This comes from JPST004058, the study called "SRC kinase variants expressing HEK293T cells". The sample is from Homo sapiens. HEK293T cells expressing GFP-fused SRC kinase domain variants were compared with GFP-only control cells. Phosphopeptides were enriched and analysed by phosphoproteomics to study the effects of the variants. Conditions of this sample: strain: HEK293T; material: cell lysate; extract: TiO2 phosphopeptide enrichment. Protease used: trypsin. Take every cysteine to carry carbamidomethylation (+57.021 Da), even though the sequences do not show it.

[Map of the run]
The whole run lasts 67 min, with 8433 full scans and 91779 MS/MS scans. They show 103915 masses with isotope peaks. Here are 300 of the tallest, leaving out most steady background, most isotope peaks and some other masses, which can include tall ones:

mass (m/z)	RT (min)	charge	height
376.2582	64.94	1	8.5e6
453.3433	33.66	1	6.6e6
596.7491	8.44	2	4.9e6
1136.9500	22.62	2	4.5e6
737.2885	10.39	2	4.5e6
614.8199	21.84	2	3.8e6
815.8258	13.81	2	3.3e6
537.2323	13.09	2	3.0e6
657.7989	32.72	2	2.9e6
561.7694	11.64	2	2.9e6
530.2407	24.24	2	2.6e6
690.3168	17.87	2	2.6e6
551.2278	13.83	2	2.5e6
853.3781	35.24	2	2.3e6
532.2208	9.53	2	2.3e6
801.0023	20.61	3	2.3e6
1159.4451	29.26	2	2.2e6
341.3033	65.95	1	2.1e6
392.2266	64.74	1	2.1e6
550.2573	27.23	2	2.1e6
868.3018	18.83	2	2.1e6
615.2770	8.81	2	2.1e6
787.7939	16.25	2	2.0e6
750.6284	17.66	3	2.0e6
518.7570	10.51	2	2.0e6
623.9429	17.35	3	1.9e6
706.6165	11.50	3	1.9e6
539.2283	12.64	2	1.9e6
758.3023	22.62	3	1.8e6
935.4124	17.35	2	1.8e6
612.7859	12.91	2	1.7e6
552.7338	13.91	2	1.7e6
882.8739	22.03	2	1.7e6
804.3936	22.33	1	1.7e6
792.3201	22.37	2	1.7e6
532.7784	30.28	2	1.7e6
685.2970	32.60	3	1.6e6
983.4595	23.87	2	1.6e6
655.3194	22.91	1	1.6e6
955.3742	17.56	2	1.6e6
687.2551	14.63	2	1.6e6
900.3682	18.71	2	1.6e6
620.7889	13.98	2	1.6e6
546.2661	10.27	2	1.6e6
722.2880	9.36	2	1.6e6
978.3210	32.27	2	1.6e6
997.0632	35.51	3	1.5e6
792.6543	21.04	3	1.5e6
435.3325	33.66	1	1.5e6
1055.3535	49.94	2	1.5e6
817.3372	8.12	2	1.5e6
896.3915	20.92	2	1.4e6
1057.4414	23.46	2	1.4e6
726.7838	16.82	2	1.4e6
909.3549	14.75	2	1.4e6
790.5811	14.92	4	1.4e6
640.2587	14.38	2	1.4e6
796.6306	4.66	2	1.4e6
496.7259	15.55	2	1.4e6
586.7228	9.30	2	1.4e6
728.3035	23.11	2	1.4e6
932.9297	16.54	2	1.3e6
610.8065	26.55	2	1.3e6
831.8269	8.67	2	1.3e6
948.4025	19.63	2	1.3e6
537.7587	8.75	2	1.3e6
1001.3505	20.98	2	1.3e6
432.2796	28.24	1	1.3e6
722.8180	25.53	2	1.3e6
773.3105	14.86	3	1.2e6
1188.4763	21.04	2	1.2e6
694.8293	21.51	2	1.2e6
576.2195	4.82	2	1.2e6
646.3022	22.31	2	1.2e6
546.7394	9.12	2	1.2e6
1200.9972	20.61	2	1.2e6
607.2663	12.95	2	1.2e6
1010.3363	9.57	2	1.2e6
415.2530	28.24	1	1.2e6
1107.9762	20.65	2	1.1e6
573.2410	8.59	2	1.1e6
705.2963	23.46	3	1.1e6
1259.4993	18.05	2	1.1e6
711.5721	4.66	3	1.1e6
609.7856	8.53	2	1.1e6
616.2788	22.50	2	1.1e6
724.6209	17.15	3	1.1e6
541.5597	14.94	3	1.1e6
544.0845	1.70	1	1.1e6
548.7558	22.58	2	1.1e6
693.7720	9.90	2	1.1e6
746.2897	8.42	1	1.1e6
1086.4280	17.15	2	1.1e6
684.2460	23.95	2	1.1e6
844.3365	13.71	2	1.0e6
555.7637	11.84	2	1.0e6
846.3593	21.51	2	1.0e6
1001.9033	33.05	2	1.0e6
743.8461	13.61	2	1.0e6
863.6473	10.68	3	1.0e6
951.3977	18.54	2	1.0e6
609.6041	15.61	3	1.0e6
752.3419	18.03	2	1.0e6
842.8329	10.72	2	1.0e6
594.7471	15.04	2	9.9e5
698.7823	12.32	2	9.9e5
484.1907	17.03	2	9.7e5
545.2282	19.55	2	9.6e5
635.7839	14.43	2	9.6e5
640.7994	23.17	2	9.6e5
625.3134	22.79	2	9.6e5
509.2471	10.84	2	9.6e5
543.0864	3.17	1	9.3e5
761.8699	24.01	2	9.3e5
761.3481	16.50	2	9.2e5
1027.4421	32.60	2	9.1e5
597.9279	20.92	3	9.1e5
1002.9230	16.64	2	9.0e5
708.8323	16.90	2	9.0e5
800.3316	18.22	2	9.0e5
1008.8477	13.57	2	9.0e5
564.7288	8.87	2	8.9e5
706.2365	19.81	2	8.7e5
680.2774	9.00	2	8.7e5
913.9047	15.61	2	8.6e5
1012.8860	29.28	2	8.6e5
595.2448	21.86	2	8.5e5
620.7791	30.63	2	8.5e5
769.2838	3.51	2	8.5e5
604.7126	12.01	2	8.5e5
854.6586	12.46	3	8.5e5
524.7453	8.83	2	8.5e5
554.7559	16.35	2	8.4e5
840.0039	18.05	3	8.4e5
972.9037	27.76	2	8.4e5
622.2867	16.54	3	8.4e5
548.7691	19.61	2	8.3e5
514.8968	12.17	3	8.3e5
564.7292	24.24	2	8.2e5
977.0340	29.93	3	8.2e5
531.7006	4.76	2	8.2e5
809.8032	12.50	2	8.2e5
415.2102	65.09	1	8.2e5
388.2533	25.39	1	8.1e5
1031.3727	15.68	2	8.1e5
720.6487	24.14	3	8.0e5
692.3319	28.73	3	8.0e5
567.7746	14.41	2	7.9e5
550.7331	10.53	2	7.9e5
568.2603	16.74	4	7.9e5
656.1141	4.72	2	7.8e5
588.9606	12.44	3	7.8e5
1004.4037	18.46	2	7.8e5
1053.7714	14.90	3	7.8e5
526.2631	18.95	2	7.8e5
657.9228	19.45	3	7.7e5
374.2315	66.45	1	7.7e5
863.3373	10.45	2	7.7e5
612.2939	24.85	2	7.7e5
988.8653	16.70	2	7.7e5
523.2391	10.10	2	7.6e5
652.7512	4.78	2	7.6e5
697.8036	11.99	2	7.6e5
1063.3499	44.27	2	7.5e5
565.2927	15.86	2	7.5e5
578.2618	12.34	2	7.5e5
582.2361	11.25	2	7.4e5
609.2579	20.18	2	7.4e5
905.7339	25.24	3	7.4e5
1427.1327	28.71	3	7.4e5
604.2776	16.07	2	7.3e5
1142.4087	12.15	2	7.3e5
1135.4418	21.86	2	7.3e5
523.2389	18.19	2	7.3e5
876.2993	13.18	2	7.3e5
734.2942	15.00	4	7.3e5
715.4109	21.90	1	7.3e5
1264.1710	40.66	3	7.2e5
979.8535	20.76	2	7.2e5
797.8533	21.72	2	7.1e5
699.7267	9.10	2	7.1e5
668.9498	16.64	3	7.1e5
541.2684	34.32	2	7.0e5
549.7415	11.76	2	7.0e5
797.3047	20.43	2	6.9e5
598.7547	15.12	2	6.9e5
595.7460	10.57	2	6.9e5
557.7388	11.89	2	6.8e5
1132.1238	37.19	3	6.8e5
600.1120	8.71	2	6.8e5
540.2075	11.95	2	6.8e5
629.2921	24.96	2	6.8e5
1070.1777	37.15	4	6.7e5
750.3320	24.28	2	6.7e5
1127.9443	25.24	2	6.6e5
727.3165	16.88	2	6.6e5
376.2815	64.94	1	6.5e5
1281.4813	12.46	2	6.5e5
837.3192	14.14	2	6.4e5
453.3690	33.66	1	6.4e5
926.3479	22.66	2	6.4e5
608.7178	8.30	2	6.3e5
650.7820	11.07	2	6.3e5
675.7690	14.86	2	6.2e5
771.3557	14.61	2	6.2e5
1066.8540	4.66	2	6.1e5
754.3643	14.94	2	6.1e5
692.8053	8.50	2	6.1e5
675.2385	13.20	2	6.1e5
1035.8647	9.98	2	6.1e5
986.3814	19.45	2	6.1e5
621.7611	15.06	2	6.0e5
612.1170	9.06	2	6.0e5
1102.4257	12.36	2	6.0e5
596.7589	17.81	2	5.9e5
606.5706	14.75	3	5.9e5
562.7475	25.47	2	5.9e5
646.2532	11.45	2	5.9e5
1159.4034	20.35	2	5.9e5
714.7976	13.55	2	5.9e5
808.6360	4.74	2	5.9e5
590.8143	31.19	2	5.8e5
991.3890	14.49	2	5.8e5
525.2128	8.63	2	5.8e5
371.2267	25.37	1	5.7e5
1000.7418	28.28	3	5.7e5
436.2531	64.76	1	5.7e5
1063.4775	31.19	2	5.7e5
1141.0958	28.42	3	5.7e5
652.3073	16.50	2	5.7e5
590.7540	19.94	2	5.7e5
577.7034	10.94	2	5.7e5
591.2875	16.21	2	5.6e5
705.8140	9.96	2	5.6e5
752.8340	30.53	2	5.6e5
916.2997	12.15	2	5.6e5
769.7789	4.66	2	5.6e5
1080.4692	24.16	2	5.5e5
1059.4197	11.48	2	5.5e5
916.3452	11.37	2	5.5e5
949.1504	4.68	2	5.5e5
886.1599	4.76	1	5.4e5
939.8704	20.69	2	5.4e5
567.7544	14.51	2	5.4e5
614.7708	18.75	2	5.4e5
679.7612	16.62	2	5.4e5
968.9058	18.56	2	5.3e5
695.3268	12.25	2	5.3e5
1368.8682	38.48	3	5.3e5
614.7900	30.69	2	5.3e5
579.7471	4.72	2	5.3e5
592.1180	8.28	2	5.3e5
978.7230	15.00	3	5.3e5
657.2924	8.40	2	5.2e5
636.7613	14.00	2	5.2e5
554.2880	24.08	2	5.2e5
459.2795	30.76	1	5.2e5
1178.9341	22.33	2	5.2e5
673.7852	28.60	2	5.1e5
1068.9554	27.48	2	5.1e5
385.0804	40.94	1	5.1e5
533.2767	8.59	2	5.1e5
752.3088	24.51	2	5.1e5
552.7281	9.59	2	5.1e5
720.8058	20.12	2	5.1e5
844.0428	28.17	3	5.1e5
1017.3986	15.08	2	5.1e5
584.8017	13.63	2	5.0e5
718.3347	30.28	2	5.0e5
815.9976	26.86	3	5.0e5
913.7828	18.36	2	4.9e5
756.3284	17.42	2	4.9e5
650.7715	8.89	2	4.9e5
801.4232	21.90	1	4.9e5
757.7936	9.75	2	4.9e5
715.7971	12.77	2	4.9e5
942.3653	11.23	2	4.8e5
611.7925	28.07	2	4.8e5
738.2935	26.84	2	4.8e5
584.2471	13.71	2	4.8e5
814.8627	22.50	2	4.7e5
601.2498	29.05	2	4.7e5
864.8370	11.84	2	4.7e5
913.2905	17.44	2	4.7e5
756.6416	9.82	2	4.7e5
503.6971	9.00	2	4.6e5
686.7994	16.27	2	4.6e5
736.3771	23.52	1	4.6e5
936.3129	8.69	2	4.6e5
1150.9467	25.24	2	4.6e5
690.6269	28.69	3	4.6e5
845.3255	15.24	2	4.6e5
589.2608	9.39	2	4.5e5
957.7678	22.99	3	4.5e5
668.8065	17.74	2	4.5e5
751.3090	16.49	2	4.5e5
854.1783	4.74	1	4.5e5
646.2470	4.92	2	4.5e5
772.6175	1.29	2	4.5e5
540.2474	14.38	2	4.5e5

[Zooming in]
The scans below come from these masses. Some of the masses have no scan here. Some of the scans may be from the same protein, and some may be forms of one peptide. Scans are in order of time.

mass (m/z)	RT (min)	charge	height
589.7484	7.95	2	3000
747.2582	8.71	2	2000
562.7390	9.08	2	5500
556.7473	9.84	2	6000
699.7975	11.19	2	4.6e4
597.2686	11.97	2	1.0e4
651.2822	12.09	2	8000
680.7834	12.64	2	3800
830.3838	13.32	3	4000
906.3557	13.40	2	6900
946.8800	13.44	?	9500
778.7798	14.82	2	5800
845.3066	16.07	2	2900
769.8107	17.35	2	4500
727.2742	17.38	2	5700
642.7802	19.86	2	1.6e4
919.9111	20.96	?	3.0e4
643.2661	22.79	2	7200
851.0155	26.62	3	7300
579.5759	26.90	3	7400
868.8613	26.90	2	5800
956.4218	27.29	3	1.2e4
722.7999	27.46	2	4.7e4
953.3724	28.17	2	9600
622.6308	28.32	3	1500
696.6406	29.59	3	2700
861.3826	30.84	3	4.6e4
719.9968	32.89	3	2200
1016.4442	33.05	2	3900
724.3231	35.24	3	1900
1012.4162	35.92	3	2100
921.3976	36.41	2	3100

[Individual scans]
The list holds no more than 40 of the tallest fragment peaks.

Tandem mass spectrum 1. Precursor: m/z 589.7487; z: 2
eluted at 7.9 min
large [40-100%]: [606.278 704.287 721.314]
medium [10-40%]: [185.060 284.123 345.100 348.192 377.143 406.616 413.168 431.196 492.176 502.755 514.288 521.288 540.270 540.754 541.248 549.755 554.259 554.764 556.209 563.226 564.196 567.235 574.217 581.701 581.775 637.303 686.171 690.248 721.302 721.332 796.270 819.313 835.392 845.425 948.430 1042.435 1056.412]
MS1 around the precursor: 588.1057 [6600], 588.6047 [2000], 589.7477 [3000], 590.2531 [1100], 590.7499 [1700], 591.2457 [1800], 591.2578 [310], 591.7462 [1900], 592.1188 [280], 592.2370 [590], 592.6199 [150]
Proposed peptide: DDNLDSGNSNK (0.99)
Peak labels: 721.314 -> y7 | 606.278 -> y6 | 704.287 -> y7-NH3 | 345.100 -> b3 | 948.430 -> y9 | 348.192 -> y3

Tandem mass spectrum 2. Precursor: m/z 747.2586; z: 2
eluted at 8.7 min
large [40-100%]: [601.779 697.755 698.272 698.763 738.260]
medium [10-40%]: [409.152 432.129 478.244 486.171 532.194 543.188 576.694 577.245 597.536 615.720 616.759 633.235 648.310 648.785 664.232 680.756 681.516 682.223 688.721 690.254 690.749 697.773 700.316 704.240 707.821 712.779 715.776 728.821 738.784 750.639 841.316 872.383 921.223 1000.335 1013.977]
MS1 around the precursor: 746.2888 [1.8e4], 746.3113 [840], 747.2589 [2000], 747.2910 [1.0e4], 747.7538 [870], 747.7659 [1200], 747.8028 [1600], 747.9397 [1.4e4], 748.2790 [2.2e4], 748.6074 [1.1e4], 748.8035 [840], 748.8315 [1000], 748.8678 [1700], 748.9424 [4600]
Proposed peptide: S[Phospho]HDSDDSDYASSK (0.45); or SHDS[Phospho]DDSDYASSK (0.15); or none of these (0.40)
The site of the modification is ambiguous.
Peak labels under the best match: 698.272 -> precursor-H3PO4^2+ | 738.260 -> precursor-H2O^2+ | 921.223 -> b8-H2O | 409.152 -> b4-H3PO4

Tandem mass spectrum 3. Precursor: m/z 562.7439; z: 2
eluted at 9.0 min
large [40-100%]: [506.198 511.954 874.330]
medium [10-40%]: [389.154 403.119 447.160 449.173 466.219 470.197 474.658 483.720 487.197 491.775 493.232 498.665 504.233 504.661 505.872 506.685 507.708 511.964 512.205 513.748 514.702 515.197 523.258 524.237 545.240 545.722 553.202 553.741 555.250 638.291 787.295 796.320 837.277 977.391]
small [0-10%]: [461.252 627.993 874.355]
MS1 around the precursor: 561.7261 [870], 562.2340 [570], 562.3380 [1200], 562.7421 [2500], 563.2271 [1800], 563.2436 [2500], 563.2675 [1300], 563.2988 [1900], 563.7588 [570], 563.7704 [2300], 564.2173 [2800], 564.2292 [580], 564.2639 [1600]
Proposed peptide: LHSGENPY[Phospho]K (0.80); or IHSGENPY[Phospho]K (0.15)
These differ only by I and L, which have the same mass.
Peak labels under the best match: 506.198 -> y8^2+ | 874.330 -> y7 | 787.295 -> y6 | 638.291 -> b6 | 553.741 -> precursor-H2O^2+ | 513.748 -> precursor-H3PO4^2+ | 487.197 -> y3 | 524.237 -> b5

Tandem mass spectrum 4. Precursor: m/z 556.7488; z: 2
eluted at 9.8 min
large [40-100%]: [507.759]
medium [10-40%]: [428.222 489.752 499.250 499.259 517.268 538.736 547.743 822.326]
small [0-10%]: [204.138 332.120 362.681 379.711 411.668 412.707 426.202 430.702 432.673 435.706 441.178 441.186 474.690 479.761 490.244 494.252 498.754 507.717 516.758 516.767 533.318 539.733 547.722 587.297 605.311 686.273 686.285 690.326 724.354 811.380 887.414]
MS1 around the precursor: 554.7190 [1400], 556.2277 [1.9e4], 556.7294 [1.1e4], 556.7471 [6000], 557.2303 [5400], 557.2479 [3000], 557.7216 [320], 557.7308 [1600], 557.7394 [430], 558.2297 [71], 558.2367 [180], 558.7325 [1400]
Proposed peptide: VRS[Phospho]FDHSGK (0.99)
Peak labels: 507.759 -> precursor-H3PO4^2+ | 547.743 -> precursor-H2O^2+ | 428.222 -> y4 | 822.326 -> b6 | 587.297 -> b5-H3PO4 | 811.380 -> b7-H3PO4 | 362.681 -> b6-H3PO4^2+ | 690.326 -> y6 | 204.138 -> y2 | 724.354 -> b6-H3PO4 | 411.668 -> b6^2+ | 474.690 -> b8-H2O^2+

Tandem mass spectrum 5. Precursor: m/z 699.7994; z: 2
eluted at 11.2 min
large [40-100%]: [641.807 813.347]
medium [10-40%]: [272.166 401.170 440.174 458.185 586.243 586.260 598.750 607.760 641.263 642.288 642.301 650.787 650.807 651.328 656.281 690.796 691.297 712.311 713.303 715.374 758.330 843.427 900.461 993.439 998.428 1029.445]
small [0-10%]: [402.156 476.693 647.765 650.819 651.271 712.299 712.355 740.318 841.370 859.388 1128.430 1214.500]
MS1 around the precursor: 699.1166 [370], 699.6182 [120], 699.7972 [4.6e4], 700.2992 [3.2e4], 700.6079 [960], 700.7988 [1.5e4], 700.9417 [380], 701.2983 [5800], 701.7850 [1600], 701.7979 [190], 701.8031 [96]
Proposed peptide: SPSEGQTATTS[Phospho]PR (0.95)
Peak labels: 813.347 -> y7 | 586.243 -> b6 | 656.281 -> y12^2+ | 641.263 -> y5 | 1029.445 -> b11-H3PO4 | 691.297 -> precursor-H2O^2+ iso1 | 758.330 -> b8 | 650.807 -> precursor-H3PO4^2+ | 998.428 -> y9 | 607.760 -> y11^2+ | 690.796 -> precursor-H2O^2+ | 401.170 -> b4 | 458.185 -> b5 | 598.750 -> y11-H2O^2+ | 715.374 -> y7-H3PO4 | 440.174 -> b5-H2O | 843.427 -> y8-H3PO4 | 1214.500 -> y11 | 712.299 -> y6 | 740.318 -> b8-H2O | 841.370 -> b9-H2O | 647.765 -> y12-NH3^2+

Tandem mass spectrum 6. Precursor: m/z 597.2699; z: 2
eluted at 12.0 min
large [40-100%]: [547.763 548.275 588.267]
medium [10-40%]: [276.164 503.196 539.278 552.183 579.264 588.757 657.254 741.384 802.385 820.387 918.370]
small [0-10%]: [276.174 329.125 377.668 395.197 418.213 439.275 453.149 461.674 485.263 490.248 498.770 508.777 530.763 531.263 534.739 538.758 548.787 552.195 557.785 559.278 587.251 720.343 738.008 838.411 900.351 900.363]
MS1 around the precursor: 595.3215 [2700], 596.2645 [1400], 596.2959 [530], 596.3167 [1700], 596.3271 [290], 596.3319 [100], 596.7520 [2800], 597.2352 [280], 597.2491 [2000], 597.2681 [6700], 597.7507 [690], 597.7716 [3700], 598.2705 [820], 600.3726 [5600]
Proposed peptide: ERS[Phospho]PGPVDTR (0.60); or none of these (0.40)
Peak labels: 548.275 -> precursor-H3PO4^2+ | 588.267 -> precursor-H2O^2+ | 276.164 -> y2 | 918.370 -> b8 | 741.384 -> y7 | 588.757 -> precursor-NH3^2+ | 820.387 -> b8-H3PO4 | 900.363 -> b8-H2O | 453.149 -> b3

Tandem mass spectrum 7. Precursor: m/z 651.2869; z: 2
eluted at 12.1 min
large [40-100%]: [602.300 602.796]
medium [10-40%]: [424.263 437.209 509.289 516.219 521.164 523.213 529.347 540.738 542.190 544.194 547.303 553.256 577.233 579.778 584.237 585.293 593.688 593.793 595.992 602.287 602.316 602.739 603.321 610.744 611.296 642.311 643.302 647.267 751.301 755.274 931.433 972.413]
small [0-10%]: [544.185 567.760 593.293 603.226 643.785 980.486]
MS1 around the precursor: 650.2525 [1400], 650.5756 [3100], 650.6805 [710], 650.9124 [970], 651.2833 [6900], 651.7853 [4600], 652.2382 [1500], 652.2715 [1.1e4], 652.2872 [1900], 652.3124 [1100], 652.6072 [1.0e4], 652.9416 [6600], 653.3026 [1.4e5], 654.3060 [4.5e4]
Proposed peptide: GSKGS[Phospho]EEDVVSK (0.50); or GS[Phospho]KGSEEDVVSK (0.05); or none of these (0.45)
The site of the modification is ambiguous.
Peak labels under the best match: 602.796 -> precursor-H3PO4^2+ iso1 | 602.300 -> precursor-H3PO4^2+ | 931.433 -> y9-H3PO4 | 755.274 -> b7 | 547.303 -> y5

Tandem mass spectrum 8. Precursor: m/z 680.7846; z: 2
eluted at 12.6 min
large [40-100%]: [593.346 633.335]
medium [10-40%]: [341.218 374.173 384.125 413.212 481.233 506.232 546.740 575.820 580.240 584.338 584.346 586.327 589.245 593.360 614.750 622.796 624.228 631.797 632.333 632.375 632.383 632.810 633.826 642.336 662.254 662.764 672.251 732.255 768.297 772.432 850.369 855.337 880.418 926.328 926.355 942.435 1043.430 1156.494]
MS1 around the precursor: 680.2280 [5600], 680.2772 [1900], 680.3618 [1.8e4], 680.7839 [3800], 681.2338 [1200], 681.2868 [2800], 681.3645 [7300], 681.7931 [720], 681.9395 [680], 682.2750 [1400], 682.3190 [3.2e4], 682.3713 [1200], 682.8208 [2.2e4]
Proposed peptide: GM[Oxidation]LTSSGGQS[Phospho]PSR (0.60); or GM[Oxidation]LTSSGGQSPS[Phospho]R (0.30)
The site of the modification is ambiguous.
Peak labels under the best match: 631.797 -> precursor-H3PO4^2+ | 506.232 -> b5 | 768.297 -> y7 | 855.337 -> y8 | 1043.430 -> y10 | 1156.494 -> y11

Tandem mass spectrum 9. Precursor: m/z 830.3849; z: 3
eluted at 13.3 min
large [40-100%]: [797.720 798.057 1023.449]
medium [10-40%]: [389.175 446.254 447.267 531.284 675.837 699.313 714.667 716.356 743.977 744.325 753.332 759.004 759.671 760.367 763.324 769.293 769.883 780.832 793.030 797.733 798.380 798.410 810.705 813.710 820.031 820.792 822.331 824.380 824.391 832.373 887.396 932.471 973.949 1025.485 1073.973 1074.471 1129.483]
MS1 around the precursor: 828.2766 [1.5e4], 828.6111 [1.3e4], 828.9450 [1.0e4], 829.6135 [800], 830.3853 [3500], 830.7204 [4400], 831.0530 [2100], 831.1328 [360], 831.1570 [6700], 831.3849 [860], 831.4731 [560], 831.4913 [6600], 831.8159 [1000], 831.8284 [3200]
Proposed peptide: LTQTSGQSTHTHKEPAS[Phospho]GDEGIK (0.70); or LTQTSGQSTHT[Phospho]HKEPASGDEGIK (0.10); or none of these (0.20)
The site of the modification is ambiguous.
Peak labels under the best match: 798.057 -> precursor-H3PO4^3+ iso1 | 797.720 -> precursor-H3PO4^3+ | 1023.449 -> y19^2+ | 887.396 -> y16^2+ | 1074.471 -> y20^2+ iso1 | 1129.483 -> y21-NH3^2+ | 824.380 -> precursor-H2O^3+ | 716.356 -> b7 | 446.254 -> y4 | 1073.973 -> y20^2+ | 531.284 -> b5 | 759.004 -> y21^3+ | 760.367 -> b14-NH3^2+ | 675.837 -> y13-H3PO4^2+

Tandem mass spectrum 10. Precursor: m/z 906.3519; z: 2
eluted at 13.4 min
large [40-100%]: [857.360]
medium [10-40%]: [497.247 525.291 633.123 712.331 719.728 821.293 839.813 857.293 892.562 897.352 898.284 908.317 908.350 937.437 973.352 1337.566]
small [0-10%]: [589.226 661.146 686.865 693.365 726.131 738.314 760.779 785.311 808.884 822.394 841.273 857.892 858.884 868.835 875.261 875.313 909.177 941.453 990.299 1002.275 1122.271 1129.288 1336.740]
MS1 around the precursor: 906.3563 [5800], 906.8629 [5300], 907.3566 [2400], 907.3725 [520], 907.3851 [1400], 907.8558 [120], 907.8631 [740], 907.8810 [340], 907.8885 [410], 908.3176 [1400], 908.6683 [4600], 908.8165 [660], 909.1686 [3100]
Proposed peptide: RENPPVEDSS[Phospho]DEDDK (0.50); or RENPPVEDS[Phospho]SDEDDK (0.40)
The site of the modification is ambiguous.
Peak labels under the best match: 857.360 -> precursor-H3PO4^2+ | 897.352 -> precursor-H2O^2+ | 497.247 -> b4 | 1337.566 -> b12-H3PO4 | 937.437 -> b8 | 693.365 -> b6 | 875.261 -> y7 | 990.299 -> y8

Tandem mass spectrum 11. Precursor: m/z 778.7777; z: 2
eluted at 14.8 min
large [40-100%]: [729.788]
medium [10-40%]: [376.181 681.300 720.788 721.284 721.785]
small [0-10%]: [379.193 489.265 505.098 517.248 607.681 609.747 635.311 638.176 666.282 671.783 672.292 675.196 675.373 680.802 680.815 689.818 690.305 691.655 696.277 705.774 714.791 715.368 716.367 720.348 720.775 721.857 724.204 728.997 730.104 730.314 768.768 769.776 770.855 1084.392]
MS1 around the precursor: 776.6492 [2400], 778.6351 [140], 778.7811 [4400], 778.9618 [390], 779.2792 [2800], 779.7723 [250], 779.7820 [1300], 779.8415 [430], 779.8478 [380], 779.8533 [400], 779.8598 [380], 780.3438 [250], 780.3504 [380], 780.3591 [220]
Proposed peptide: S[Phospho]RS[Phospho]TTAHS[Phospho]WQR (0.20); or S[Phospho]RSTT[Phospho]AHS[Phospho]WQR (0.05); or S[Phospho]RST[Phospho]TAHS[Phospho]WQR (0.05); or none of these (0.70)
The site of the modification is ambiguous.
Peak labels under the best match: 729.788 -> precursor-H3PO4^2+ | 769.776 -> precursor-H2O^2+ | 489.265 -> y3 | 675.196 -> b5-H2O

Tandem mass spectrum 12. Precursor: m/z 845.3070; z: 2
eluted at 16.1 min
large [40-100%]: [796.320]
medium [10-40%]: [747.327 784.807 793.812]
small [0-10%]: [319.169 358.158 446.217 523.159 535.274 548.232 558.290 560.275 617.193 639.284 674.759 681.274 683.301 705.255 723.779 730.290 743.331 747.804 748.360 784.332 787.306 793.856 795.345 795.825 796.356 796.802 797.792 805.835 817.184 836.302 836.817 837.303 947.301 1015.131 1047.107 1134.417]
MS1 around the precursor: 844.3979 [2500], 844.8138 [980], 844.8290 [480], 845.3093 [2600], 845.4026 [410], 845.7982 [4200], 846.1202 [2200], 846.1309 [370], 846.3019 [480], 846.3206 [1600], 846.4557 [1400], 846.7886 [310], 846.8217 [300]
Proposed peptide: KY[Phospho]ESDEDSLGS[Phospho]SGR (0.20); or KY[Phospho]ESDEDS[Phospho]LGSSGR (0.15); or KYES[Phospho]DEDSLGS[Phospho]SGR (0.10); or KY[Phospho]ESDEDSLGSS[Phospho]GR (0.05); or none of these (0.50)
The site of the modification is ambiguous.
Peak labels under the best match: 796.320 -> precursor-H3PO4^2+ | 836.302 -> precursor-H2O^2+ | 947.301 -> b7 | 558.290 -> y6-H3PO4 | 319.169 -> y3

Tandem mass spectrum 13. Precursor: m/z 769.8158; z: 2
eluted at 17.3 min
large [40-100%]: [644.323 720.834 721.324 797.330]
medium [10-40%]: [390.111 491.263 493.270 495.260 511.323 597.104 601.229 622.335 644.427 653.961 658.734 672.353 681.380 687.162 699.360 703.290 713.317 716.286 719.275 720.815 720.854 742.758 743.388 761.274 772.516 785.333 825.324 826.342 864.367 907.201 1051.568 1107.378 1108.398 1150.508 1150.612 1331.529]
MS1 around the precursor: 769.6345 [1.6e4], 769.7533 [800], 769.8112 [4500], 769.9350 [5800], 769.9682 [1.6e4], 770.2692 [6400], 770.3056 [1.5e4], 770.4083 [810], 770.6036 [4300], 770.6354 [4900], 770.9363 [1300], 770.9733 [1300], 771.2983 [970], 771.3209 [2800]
Proposed peptide: AHT[Phospho]PLNT[Phospho]PDPSTK (0.90)
Peak labels: 720.834 -> precursor-H3PO4^2+ | 797.330 -> b7-H3PO4 | 644.323 -> y6 | 390.111 -> b3 | 1107.378 -> b9 | 825.324 -> y7

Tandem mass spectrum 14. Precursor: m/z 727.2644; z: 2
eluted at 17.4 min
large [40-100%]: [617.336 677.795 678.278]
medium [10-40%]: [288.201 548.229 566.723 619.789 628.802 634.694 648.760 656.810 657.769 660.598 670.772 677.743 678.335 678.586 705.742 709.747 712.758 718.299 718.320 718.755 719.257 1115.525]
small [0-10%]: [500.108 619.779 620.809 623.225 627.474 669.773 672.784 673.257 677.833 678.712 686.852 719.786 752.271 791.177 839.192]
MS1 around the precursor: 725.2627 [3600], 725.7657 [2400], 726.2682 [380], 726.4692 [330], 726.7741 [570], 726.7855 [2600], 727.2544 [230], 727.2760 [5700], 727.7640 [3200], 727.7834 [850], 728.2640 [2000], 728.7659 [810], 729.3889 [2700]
Proposed peptide: HYS[Phospho]DHWEDER (0.50); or HY[Phospho]SDHWEDER (0.10); or none of these (0.40)
The site of the modification is ambiguous.
Peak labels under the best match: 678.278 -> precursor-H3PO4^2+ | 719.257 -> precursor-NH3^2+ iso1 | 548.229 -> y4 | 718.755 -> precursor-NH3^2+

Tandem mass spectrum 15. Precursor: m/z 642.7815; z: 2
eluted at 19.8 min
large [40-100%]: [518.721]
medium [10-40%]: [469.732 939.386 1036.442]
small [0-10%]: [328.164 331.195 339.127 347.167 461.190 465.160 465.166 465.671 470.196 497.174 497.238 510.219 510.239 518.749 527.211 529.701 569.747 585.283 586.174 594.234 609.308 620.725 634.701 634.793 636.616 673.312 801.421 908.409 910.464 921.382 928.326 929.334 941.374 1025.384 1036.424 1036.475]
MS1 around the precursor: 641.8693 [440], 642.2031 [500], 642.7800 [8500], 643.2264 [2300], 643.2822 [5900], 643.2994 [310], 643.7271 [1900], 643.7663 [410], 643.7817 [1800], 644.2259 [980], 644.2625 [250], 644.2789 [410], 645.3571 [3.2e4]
Proposed peptide: FTPPAESGS[Phospho]PSK (0.60); or FTPPAES[Phospho]GSPSK (0.25); or none of these (0.15)
The site of the modification is ambiguous.
Peak labels under the best match: 518.721 -> y10^2+ | 469.732 -> y10-H3PO4^2+ | 939.386 -> y9 | 1036.442 -> y10 | 470.196 -> y9^2+ | 331.195 -> y3 | 673.312 -> y7-H3PO4 | 461.190 -> y9-H2O^2+ | 921.382 -> y9-H2O | 328.164 -> b3-H2O

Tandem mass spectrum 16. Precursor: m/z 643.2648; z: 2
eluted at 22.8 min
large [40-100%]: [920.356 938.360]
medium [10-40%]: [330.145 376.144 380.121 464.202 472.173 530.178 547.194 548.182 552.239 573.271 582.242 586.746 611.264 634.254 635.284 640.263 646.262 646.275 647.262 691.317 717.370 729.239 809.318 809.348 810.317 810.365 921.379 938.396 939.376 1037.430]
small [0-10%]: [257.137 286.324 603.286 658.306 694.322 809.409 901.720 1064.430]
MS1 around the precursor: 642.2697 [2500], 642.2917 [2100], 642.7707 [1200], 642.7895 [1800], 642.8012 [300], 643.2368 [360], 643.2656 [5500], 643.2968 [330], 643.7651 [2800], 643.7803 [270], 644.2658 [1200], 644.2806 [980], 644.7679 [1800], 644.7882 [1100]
Proposed peptide: M[Oxidation]TVEYVY[Phospho]ER (0.99)
Peak labels: 938.360 -> y6 | 920.356 -> y6-H2O | 547.194 -> y3 | 1037.430 -> y7 | 330.145 -> b3-H2O | 646.262 -> y4 | 611.264 -> precursor-CH4SO^2+ | 640.263 -> b5 | 634.254 -> precursor-H2O^2+ | 810.317 -> y5 iso1 | 809.318 -> y5

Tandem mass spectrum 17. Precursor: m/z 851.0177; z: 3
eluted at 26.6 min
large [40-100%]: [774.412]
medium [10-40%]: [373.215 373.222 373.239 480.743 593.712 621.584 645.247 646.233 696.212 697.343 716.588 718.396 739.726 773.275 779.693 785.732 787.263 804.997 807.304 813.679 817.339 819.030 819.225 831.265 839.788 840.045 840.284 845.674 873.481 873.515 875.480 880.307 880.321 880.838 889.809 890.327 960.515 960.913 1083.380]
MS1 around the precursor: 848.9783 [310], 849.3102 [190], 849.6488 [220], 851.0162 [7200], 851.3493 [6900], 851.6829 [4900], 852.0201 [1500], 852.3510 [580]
Proposed peptide: KRTS[Phospho]S[Phospho]TCS[Phospho]NESLSVGGTSVTPR (0.20); or KRT[Phospho]SS[Phospho]TCS[Phospho]NESLSVGGTSVTPR (0.05); or KRT[Phospho]S[Phospho]STCS[Phospho]NESLSVGGTSVTPR (0.05); or KRTS[Phospho]ST[Phospho]CS[Phospho]NESLSVGGTSVTPR (0.05); or none of these (0.65)
The site of the modification is ambiguous.
Peak labels under the best match: 774.412 -> y8 | 880.307 -> b14-H2O^2+ | 840.284 -> b13^2+ iso1 | 839.788 -> b13^2+ | 960.515 -> y10 | 873.481 -> y9 | 696.212 -> b10^2+ | 739.726 -> b11^2+ | 787.263 -> b12-H2O^2+ | 831.265 -> b13-NH3^2+ | 373.222 -> y3

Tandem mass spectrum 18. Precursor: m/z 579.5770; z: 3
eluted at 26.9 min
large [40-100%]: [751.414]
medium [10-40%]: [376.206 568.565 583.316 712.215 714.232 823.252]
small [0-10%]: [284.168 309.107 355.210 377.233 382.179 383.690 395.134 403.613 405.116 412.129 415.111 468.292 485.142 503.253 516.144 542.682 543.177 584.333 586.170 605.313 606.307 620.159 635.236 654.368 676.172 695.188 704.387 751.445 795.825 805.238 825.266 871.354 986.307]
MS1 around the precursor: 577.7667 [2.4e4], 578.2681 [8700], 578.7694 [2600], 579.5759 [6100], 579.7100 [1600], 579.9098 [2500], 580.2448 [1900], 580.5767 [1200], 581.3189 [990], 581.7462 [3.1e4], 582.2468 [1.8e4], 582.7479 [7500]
Proposed peptide: FCSY[Phospho]GQYPADLAHK (0.95)
Peak labels: 751.414 -> y7 | 823.252 -> b6 | 583.316 -> y5 | 376.206 -> y7^2+ | 468.292 -> y4 | 805.238 -> b6-H2O | 986.307 -> b7 | 395.134 -> b3 | 620.159 -> b4-H2O | 695.188 -> b5 | 284.168 -> y2 | 355.210 -> y3 | 654.368 -> y6

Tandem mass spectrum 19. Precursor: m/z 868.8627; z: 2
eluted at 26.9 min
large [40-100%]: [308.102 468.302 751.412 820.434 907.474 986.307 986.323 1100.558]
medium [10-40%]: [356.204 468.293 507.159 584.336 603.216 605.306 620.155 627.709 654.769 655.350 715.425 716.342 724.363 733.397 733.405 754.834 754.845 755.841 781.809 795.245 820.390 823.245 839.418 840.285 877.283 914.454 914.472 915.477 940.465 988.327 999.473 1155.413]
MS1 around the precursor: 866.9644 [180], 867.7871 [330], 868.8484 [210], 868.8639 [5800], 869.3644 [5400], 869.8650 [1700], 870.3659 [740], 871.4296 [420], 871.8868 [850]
Same neutral mass as scan 18, in a different charge state and at about the same time. Shared peaks include that scan's b6, b7, y4 and y7.
Proposed peptide: FCSY[Phospho]GQYPADLAHK (0.85); or none of these (0.15)
Peak labels: 308.102 -> b2 | 751.412 -> y7 | 986.307 -> b7 | 823.245 -> b6 | 915.477 -> y8 iso1 | 914.472 -> y8 | 605.306 -> int. PADLAH | 468.293 -> y4 | 733.397 -> y7-H2O | 620.155 -> b4-H2O

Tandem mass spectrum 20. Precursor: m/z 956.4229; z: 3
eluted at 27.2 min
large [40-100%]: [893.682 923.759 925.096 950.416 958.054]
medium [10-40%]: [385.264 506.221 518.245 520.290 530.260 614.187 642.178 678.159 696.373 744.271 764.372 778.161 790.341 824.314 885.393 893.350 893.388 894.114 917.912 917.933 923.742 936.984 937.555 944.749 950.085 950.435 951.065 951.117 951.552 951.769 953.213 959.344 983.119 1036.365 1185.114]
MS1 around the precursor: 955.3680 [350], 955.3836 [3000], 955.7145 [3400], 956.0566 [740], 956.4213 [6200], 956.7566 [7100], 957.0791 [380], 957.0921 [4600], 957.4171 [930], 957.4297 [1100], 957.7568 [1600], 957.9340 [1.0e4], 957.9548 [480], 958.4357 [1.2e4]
Proposed peptide: EEASLLSHS[Phospho]PGTSNQSQPCS[Phospho]PKPIR (0.10); or EEAS[Phospho]LLSHSPGTSNQSQPCS[Phospho]PKPIR (0.10); or EEAS[Phospho]LLSHS[Phospho]PGTSNQSQPCSPKPIR (0.05); or none of these (0.75)
The site of the modification is ambiguous.
Peak labels under the best match: 950.416 -> precursor-H2O^3+ | 923.759 -> precursor-H3PO4^3+

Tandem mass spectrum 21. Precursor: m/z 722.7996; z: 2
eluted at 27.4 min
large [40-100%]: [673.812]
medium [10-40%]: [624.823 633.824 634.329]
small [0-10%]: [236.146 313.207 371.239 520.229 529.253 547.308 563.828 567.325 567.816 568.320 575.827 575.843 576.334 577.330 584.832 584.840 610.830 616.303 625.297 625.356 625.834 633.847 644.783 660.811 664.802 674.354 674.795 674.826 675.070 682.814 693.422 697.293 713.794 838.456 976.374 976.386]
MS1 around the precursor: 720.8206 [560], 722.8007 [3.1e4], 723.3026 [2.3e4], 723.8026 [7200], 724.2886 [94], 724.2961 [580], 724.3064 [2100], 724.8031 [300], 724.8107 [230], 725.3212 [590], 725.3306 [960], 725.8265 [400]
Proposed peptide: DMGSRDSASS[Phospho]VPR (0.25); or DMGSRDS[Phospho]ASSVPR (0.15); or DMGS[Phospho]RDSASSVPR (0.10); or DMGSRDSAS[Phospho]SVPR (0.05); or none of these (0.45)
The site of the modification is ambiguous.
Peak labels under the best match: 673.812 -> precursor-H3PO4^2+ | 371.239 -> y3 | 976.374 -> b10-H3PO4 | 616.303 -> y12-H3PO4^2+ | 713.794 -> precursor-H2O^2+ | 520.229 -> y4-H2O

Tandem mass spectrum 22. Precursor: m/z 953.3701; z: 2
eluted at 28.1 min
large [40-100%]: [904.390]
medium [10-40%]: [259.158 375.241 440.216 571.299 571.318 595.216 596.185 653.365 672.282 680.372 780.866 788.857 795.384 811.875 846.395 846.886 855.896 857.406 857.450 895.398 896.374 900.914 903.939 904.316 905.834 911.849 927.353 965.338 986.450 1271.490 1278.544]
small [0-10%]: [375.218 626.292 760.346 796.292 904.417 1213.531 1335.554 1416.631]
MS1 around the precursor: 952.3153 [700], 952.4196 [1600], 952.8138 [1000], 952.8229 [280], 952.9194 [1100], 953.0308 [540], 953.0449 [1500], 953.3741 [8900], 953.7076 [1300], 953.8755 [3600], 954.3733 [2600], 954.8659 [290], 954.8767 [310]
Proposed peptide: T[Phospho]RTSS[Phospho]EASMDAAYLDK (0.20); or TRTS[Phospho]S[Phospho]EASMDAAYLDK (0.20); or TRT[Phospho]SS[Phospho]EASMDAAYLDK (0.15); or T[Phospho]RTS[Phospho]SEASMDAAYLDK (0.10); or none of these (0.35)
The site of the modification is ambiguous.
Peak labels under the best match: 904.390 -> precursor-H3PO4^2+ | 795.384 -> y7 | 595.216 -> b5-H3PO4 | 680.372 -> y6 | 375.218 -> y3 | 1213.531 -> y11

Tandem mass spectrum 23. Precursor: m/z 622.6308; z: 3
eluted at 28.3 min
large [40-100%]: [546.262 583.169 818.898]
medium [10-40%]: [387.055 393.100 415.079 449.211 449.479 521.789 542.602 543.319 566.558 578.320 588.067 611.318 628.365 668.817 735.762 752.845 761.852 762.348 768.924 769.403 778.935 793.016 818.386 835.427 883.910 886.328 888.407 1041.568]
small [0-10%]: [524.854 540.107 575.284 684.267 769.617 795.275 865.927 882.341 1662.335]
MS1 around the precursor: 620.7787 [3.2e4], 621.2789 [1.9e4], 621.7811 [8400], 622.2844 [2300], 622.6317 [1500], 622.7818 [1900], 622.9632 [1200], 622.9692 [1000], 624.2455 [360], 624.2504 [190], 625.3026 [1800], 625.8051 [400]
Proposed peptide: VMLGET[Phospho]NPADSKPGTIR (0.80); or VMLGETNPADS[Phospho]KPGTIR (0.05)
The site of the modification is ambiguous.
Peak labels under the best match: 762.348 -> y14^2+ iso1 | 883.910 -> y16^2+ | 818.386 -> y15^2+ | 578.320 -> y11^2+ | 752.845 -> y14-H2O^2+ | 761.852 -> y14^2+ | 543.319 -> y5 | 668.817 -> y12^2+ | 769.403 -> y15-H3PO4^2+ | 1041.568 -> y10

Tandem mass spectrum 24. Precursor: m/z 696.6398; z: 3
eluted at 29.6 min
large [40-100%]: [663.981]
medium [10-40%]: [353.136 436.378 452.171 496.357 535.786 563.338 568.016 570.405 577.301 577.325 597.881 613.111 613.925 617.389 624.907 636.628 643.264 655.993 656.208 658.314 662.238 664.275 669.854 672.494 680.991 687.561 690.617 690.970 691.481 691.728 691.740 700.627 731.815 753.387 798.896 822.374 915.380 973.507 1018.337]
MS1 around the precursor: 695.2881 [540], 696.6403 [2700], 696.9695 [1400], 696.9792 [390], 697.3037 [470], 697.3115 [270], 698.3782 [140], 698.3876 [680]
Proposed peptide: SGRS[Phospho]PTGNT[Phospho]PPVIDSVSEK (0.25); or S[Phospho]GRS[Phospho]PTGNTPPVIDSVSEK (0.15); or S[Phospho]GRSPTGNT[Phospho]PPVIDSVSEK (0.10); or none of these (0.50)
The site of the modification is ambiguous.
Peak labels under the best match: 663.981 -> precursor-H3PO4^3+ | 535.786 -> y10^2+ | 973.507 -> y9 | 690.970 -> precursor-NH3^3+ | 577.301 -> y11-H3PO4^2+ | 1018.337 -> b9 | 353.136 -> b7-H2O^2+

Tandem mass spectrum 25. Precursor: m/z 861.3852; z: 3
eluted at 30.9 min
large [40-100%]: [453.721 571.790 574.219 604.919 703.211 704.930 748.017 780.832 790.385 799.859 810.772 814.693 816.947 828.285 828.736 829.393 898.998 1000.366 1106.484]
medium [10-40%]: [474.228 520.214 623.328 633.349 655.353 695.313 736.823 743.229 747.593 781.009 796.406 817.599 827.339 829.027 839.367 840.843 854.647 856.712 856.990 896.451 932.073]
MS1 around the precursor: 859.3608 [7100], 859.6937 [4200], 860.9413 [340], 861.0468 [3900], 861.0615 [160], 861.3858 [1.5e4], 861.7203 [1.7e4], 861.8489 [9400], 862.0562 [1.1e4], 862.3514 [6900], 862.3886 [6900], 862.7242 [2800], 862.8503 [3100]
Proposed peptide: LEQTSVRDPS[Phospho]PEADAPVLGS[Phospho]PEK (0.50); or none of these (0.50)
Peak labels: 828.736 -> precursor-H3PO4^3+ | 453.721 -> y8^2+ | 1106.484 -> y20^2+ | 736.823 -> b13-H2O^2+ | 695.313 -> y13^2+ | 827.339 -> y15^2+

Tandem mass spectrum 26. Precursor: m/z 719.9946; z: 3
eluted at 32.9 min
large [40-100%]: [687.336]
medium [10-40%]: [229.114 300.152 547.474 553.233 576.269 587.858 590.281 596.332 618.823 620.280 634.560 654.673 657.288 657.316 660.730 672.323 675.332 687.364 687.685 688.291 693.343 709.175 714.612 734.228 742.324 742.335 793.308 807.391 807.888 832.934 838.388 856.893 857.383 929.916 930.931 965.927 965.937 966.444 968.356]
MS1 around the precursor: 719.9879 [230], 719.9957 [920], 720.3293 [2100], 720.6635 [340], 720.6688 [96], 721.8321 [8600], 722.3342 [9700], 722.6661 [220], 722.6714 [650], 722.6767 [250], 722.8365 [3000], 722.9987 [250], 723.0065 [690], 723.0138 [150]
Proposed peptide: DLAFEVPERGS[Phospho]RPAS[Phospho]PAAK (0.90)
Peak labels: 687.336 -> precursor-H3PO4^3+ | 693.343 -> y13-H3PO4^2+ | 742.324 -> y13^2+ | 300.152 -> b3 | 553.233 -> y5 | 576.269 -> b5 | 807.888 -> y15-H3PO4^2+ iso1 | 675.332 -> b6 | 657.316 -> b6-H2O | 620.280 -> y11-H2O^2+ | 229.114 -> b2 | 929.916 -> y16^2+ | 807.391 -> y15-H3PO4^2+

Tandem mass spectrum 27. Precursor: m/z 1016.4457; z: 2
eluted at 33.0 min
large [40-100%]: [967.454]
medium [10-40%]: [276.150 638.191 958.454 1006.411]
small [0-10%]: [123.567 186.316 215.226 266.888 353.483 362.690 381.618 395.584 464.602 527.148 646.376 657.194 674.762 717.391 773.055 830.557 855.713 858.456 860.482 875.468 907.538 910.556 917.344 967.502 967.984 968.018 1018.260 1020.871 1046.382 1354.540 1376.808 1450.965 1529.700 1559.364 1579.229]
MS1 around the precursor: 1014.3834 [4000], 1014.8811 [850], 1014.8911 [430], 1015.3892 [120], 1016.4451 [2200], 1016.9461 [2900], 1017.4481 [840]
Proposed peptide: S[Phospho]SQGSEFLEEPDKLEEK (0.55); or SS[Phospho]QGSEFLEEPDKLEEK (0.20); or SSQGS[Phospho]EFLEEPDKLEEK (0.15)
The site of the modification is ambiguous.
Peak labels under the best match: 967.454 -> precursor-H3PO4^2+ | 276.150 -> y2 | 638.191 -> b6-H2O | 646.376 -> y5 | 527.148 -> b5 | 1529.700 -> b14-H3PO4 | 858.456 -> y7

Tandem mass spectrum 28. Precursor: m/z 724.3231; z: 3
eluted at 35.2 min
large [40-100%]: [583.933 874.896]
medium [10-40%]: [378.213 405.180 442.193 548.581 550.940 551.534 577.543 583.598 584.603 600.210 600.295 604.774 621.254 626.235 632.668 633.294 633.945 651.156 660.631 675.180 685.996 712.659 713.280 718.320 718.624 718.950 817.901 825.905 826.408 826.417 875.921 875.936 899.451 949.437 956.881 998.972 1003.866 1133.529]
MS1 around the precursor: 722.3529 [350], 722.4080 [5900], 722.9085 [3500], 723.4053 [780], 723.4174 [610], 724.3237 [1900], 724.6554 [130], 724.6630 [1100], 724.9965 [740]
Proposed peptide: SSTFPQTDVLSS[Phospho]SLEAEHR (0.20); or SSTFPQTDVLSSS[Phospho]LEAEHR (0.20); or SSTFPQTDVLS[Phospho]SSLEAEHR (0.20); or none of these (0.40)
The site of the modification is ambiguous.
Peak labels under the best match: 874.896 -> y15^2+ | 826.408 -> y15-H3PO4^2+ iso1 | 405.180 -> b4-H2O | 998.972 -> y17^2+ | 442.193 -> int. PQTD | 825.905 -> y15-H3PO4^2+ | 718.320 -> precursor-H2O^3+ | 604.774 -> y10^2+ | 899.451 -> y16-H3PO4^2+

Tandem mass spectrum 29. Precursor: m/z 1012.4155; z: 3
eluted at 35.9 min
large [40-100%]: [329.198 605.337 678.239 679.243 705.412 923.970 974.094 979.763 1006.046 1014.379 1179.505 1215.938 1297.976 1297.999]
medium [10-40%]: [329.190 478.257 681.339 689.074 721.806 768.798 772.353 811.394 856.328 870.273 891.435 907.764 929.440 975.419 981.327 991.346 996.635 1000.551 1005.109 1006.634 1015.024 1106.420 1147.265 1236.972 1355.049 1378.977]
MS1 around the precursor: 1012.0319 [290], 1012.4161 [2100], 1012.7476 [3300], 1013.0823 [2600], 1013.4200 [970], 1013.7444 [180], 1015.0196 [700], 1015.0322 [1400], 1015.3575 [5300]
Proposed peptide: TCETGEPMEAESGDTSS[Phospho]EGPAQVYLPGR (0.35); or TCETGEPMEAESGDTS[Phospho]SEGPAQVYLPGR (0.20); or TCETGEPMEAESGDT[Phospho]SSEGPAQVYLPGR (0.05); or none of these (0.40)
The site of the modification is ambiguous.
Peak labels under the best match: 605.337 -> y5 | 979.763 -> precursor-H3PO4^3+ | 1179.505 -> y22^2+ | 678.239 -> b6 | 1000.551 -> y9 | 329.190 -> y3 | 1106.420 -> b10

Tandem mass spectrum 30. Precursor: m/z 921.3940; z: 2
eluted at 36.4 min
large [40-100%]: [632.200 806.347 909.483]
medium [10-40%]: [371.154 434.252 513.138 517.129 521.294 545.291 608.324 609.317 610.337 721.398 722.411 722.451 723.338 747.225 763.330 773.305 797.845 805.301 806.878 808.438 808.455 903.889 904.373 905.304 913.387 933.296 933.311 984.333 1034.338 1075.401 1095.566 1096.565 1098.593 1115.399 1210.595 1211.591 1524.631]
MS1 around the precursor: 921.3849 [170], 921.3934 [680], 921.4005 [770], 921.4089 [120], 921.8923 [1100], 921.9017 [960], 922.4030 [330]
Proposed peptide: TESAY[Phospho]DWTSLSSSSIK (0.99)
Peak labels: 806.347 -> y14^2+ | 909.483 -> y9 | 632.200 -> b5 | 521.294 -> y5 | 747.225 -> b6 | 808.438 -> y8 | 608.324 -> y6 | 905.304 -> a7 | 797.845 -> y14-NH3^2+ | 1210.595 -> y11 | 517.129 -> int. SAY[Phospho]D | 371.154 -> b4-H2O | 1095.566 -> y10 | 1034.338 -> b8 | 721.398 -> y7 | 933.296 -> b7

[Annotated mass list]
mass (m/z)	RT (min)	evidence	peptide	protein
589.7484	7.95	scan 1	DDNLDSGNSNK	MDN1
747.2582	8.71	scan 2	S[Phospho]HDSDDSDYASSK (only a guess)	GPATCH8, if the peptide is right
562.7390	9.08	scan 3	LHSGENPY[Phospho]K (I or L uncertain)	ZNF761 (or a close relative)
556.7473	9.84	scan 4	VRS[Phospho]FDHSGK	PANK4
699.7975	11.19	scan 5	SPSEGQTATTS[Phospho]PR	APC
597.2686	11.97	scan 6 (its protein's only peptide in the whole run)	ERS[Phospho]PGPVDTR (uncertain)	CBARP, if the peptide is right (rests on one peptide)
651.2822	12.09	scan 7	GSKGS[Phospho]EEDVVSK (only a guess)	OBI1, if the peptide is right
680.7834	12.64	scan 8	GM[Oxidation]LTSSGGQS[Phospho]PSR (site uncertain)	HOXA3
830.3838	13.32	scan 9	LTQTSGQSTHTHKEPAS[Phospho]GDEGIK (uncertain)	MKI67, if the peptide is right
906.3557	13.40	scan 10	RENPPVEDSS[Phospho]DEDDK (site uncertain)	STT3B
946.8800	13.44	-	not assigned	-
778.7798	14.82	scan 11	S[Phospho]RS[Phospho]TTAHS[Phospho]WQR (only a guess)	GPATCH8, if the peptide is right
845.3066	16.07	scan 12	KY[Phospho]ESDEDSLGS[Phospho]SGR (only a guess)	EEF2K, if the peptide is right
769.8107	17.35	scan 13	AHT[Phospho]PLNT[Phospho]PDPSTK	SETD2
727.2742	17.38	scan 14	HYS[Phospho]DHWEDER (uncertain)	SETD2, if the peptide is right
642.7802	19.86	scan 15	FTPPAESGS[Phospho]PSK (site uncertain)	RAPH1
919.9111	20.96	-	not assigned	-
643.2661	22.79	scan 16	M[Oxidation]TVEYVY[Phospho]ER	NKRF
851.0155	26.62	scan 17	KRTS[Phospho]S[Phospho]TCS[Phospho]NESLSVGGTSVTPR (only a guess)	TBC1D4, if the peptide is right
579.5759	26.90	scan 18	FCSY[Phospho]GQYPADLAHK	APC
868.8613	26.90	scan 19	FCSY[Phospho]GQYPADLAHK	APC
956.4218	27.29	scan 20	EEASLLSHS[Phospho]PGTSNQSQPCS[Phospho]PKPIR (only a guess)	PCIF1, if the peptide is right
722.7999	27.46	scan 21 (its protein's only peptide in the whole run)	DMGSRDSASS[Phospho]VPR (only a guess)	ALKBH8, if the peptide is right (rests on one peptide)
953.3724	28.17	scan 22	T[Phospho]RTSS[Phospho]EASMDAAYLDK (only a guess)	OBI1, if the peptide is right
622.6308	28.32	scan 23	VMLGET[Phospho]NPADSKPGTIR (site uncertain)	NME2 (or a close relative)
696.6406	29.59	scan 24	SGRS[Phospho]PTGNT[Phospho]PPVIDSVSEK (only a guess)	APC, if the peptide is right
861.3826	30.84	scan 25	LEQTSVRDPS[Phospho]PEADAPVLGS[Phospho]PEK (uncertain)	CASC3, if the peptide is right
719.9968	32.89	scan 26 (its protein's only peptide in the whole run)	DLAFEVPERGS[Phospho]RPAS[Phospho]PAAK	KANSL3 (rests on one peptide)
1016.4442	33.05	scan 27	S[Phospho]SQGSEFLEEPDKLEEK (site uncertain)	OBI1
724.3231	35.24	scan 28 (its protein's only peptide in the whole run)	SSTFPQTDVLSS[Phospho]SLEAEHR (only a guess)	GPBP1, if the peptide is right (rests on one peptide)
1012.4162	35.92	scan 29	TCETGEPMEAESGDTSS[Phospho]EGPAQVYLPGR (only a guess)	GRWD1, if the peptide is right
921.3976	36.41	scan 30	TESAY[Phospho]DWTSLSSSSIK	RAPH1

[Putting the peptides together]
- Scans 5, 18 and 19: 2 peptides of Adenomatous polyposis coli protein (APC, P25054). These scans cover residues 994-1007 and 2260-2272 of its 2843 residues. Scan 24 may belong here too.
- Scans 15 and 30: 2 peptides of Ras-associated and pleckstrin homology domains-containing protein 1 (RAPH1, Q70E73). These scans cover residues 520-535 and 1004-1015 of its 1250 residues.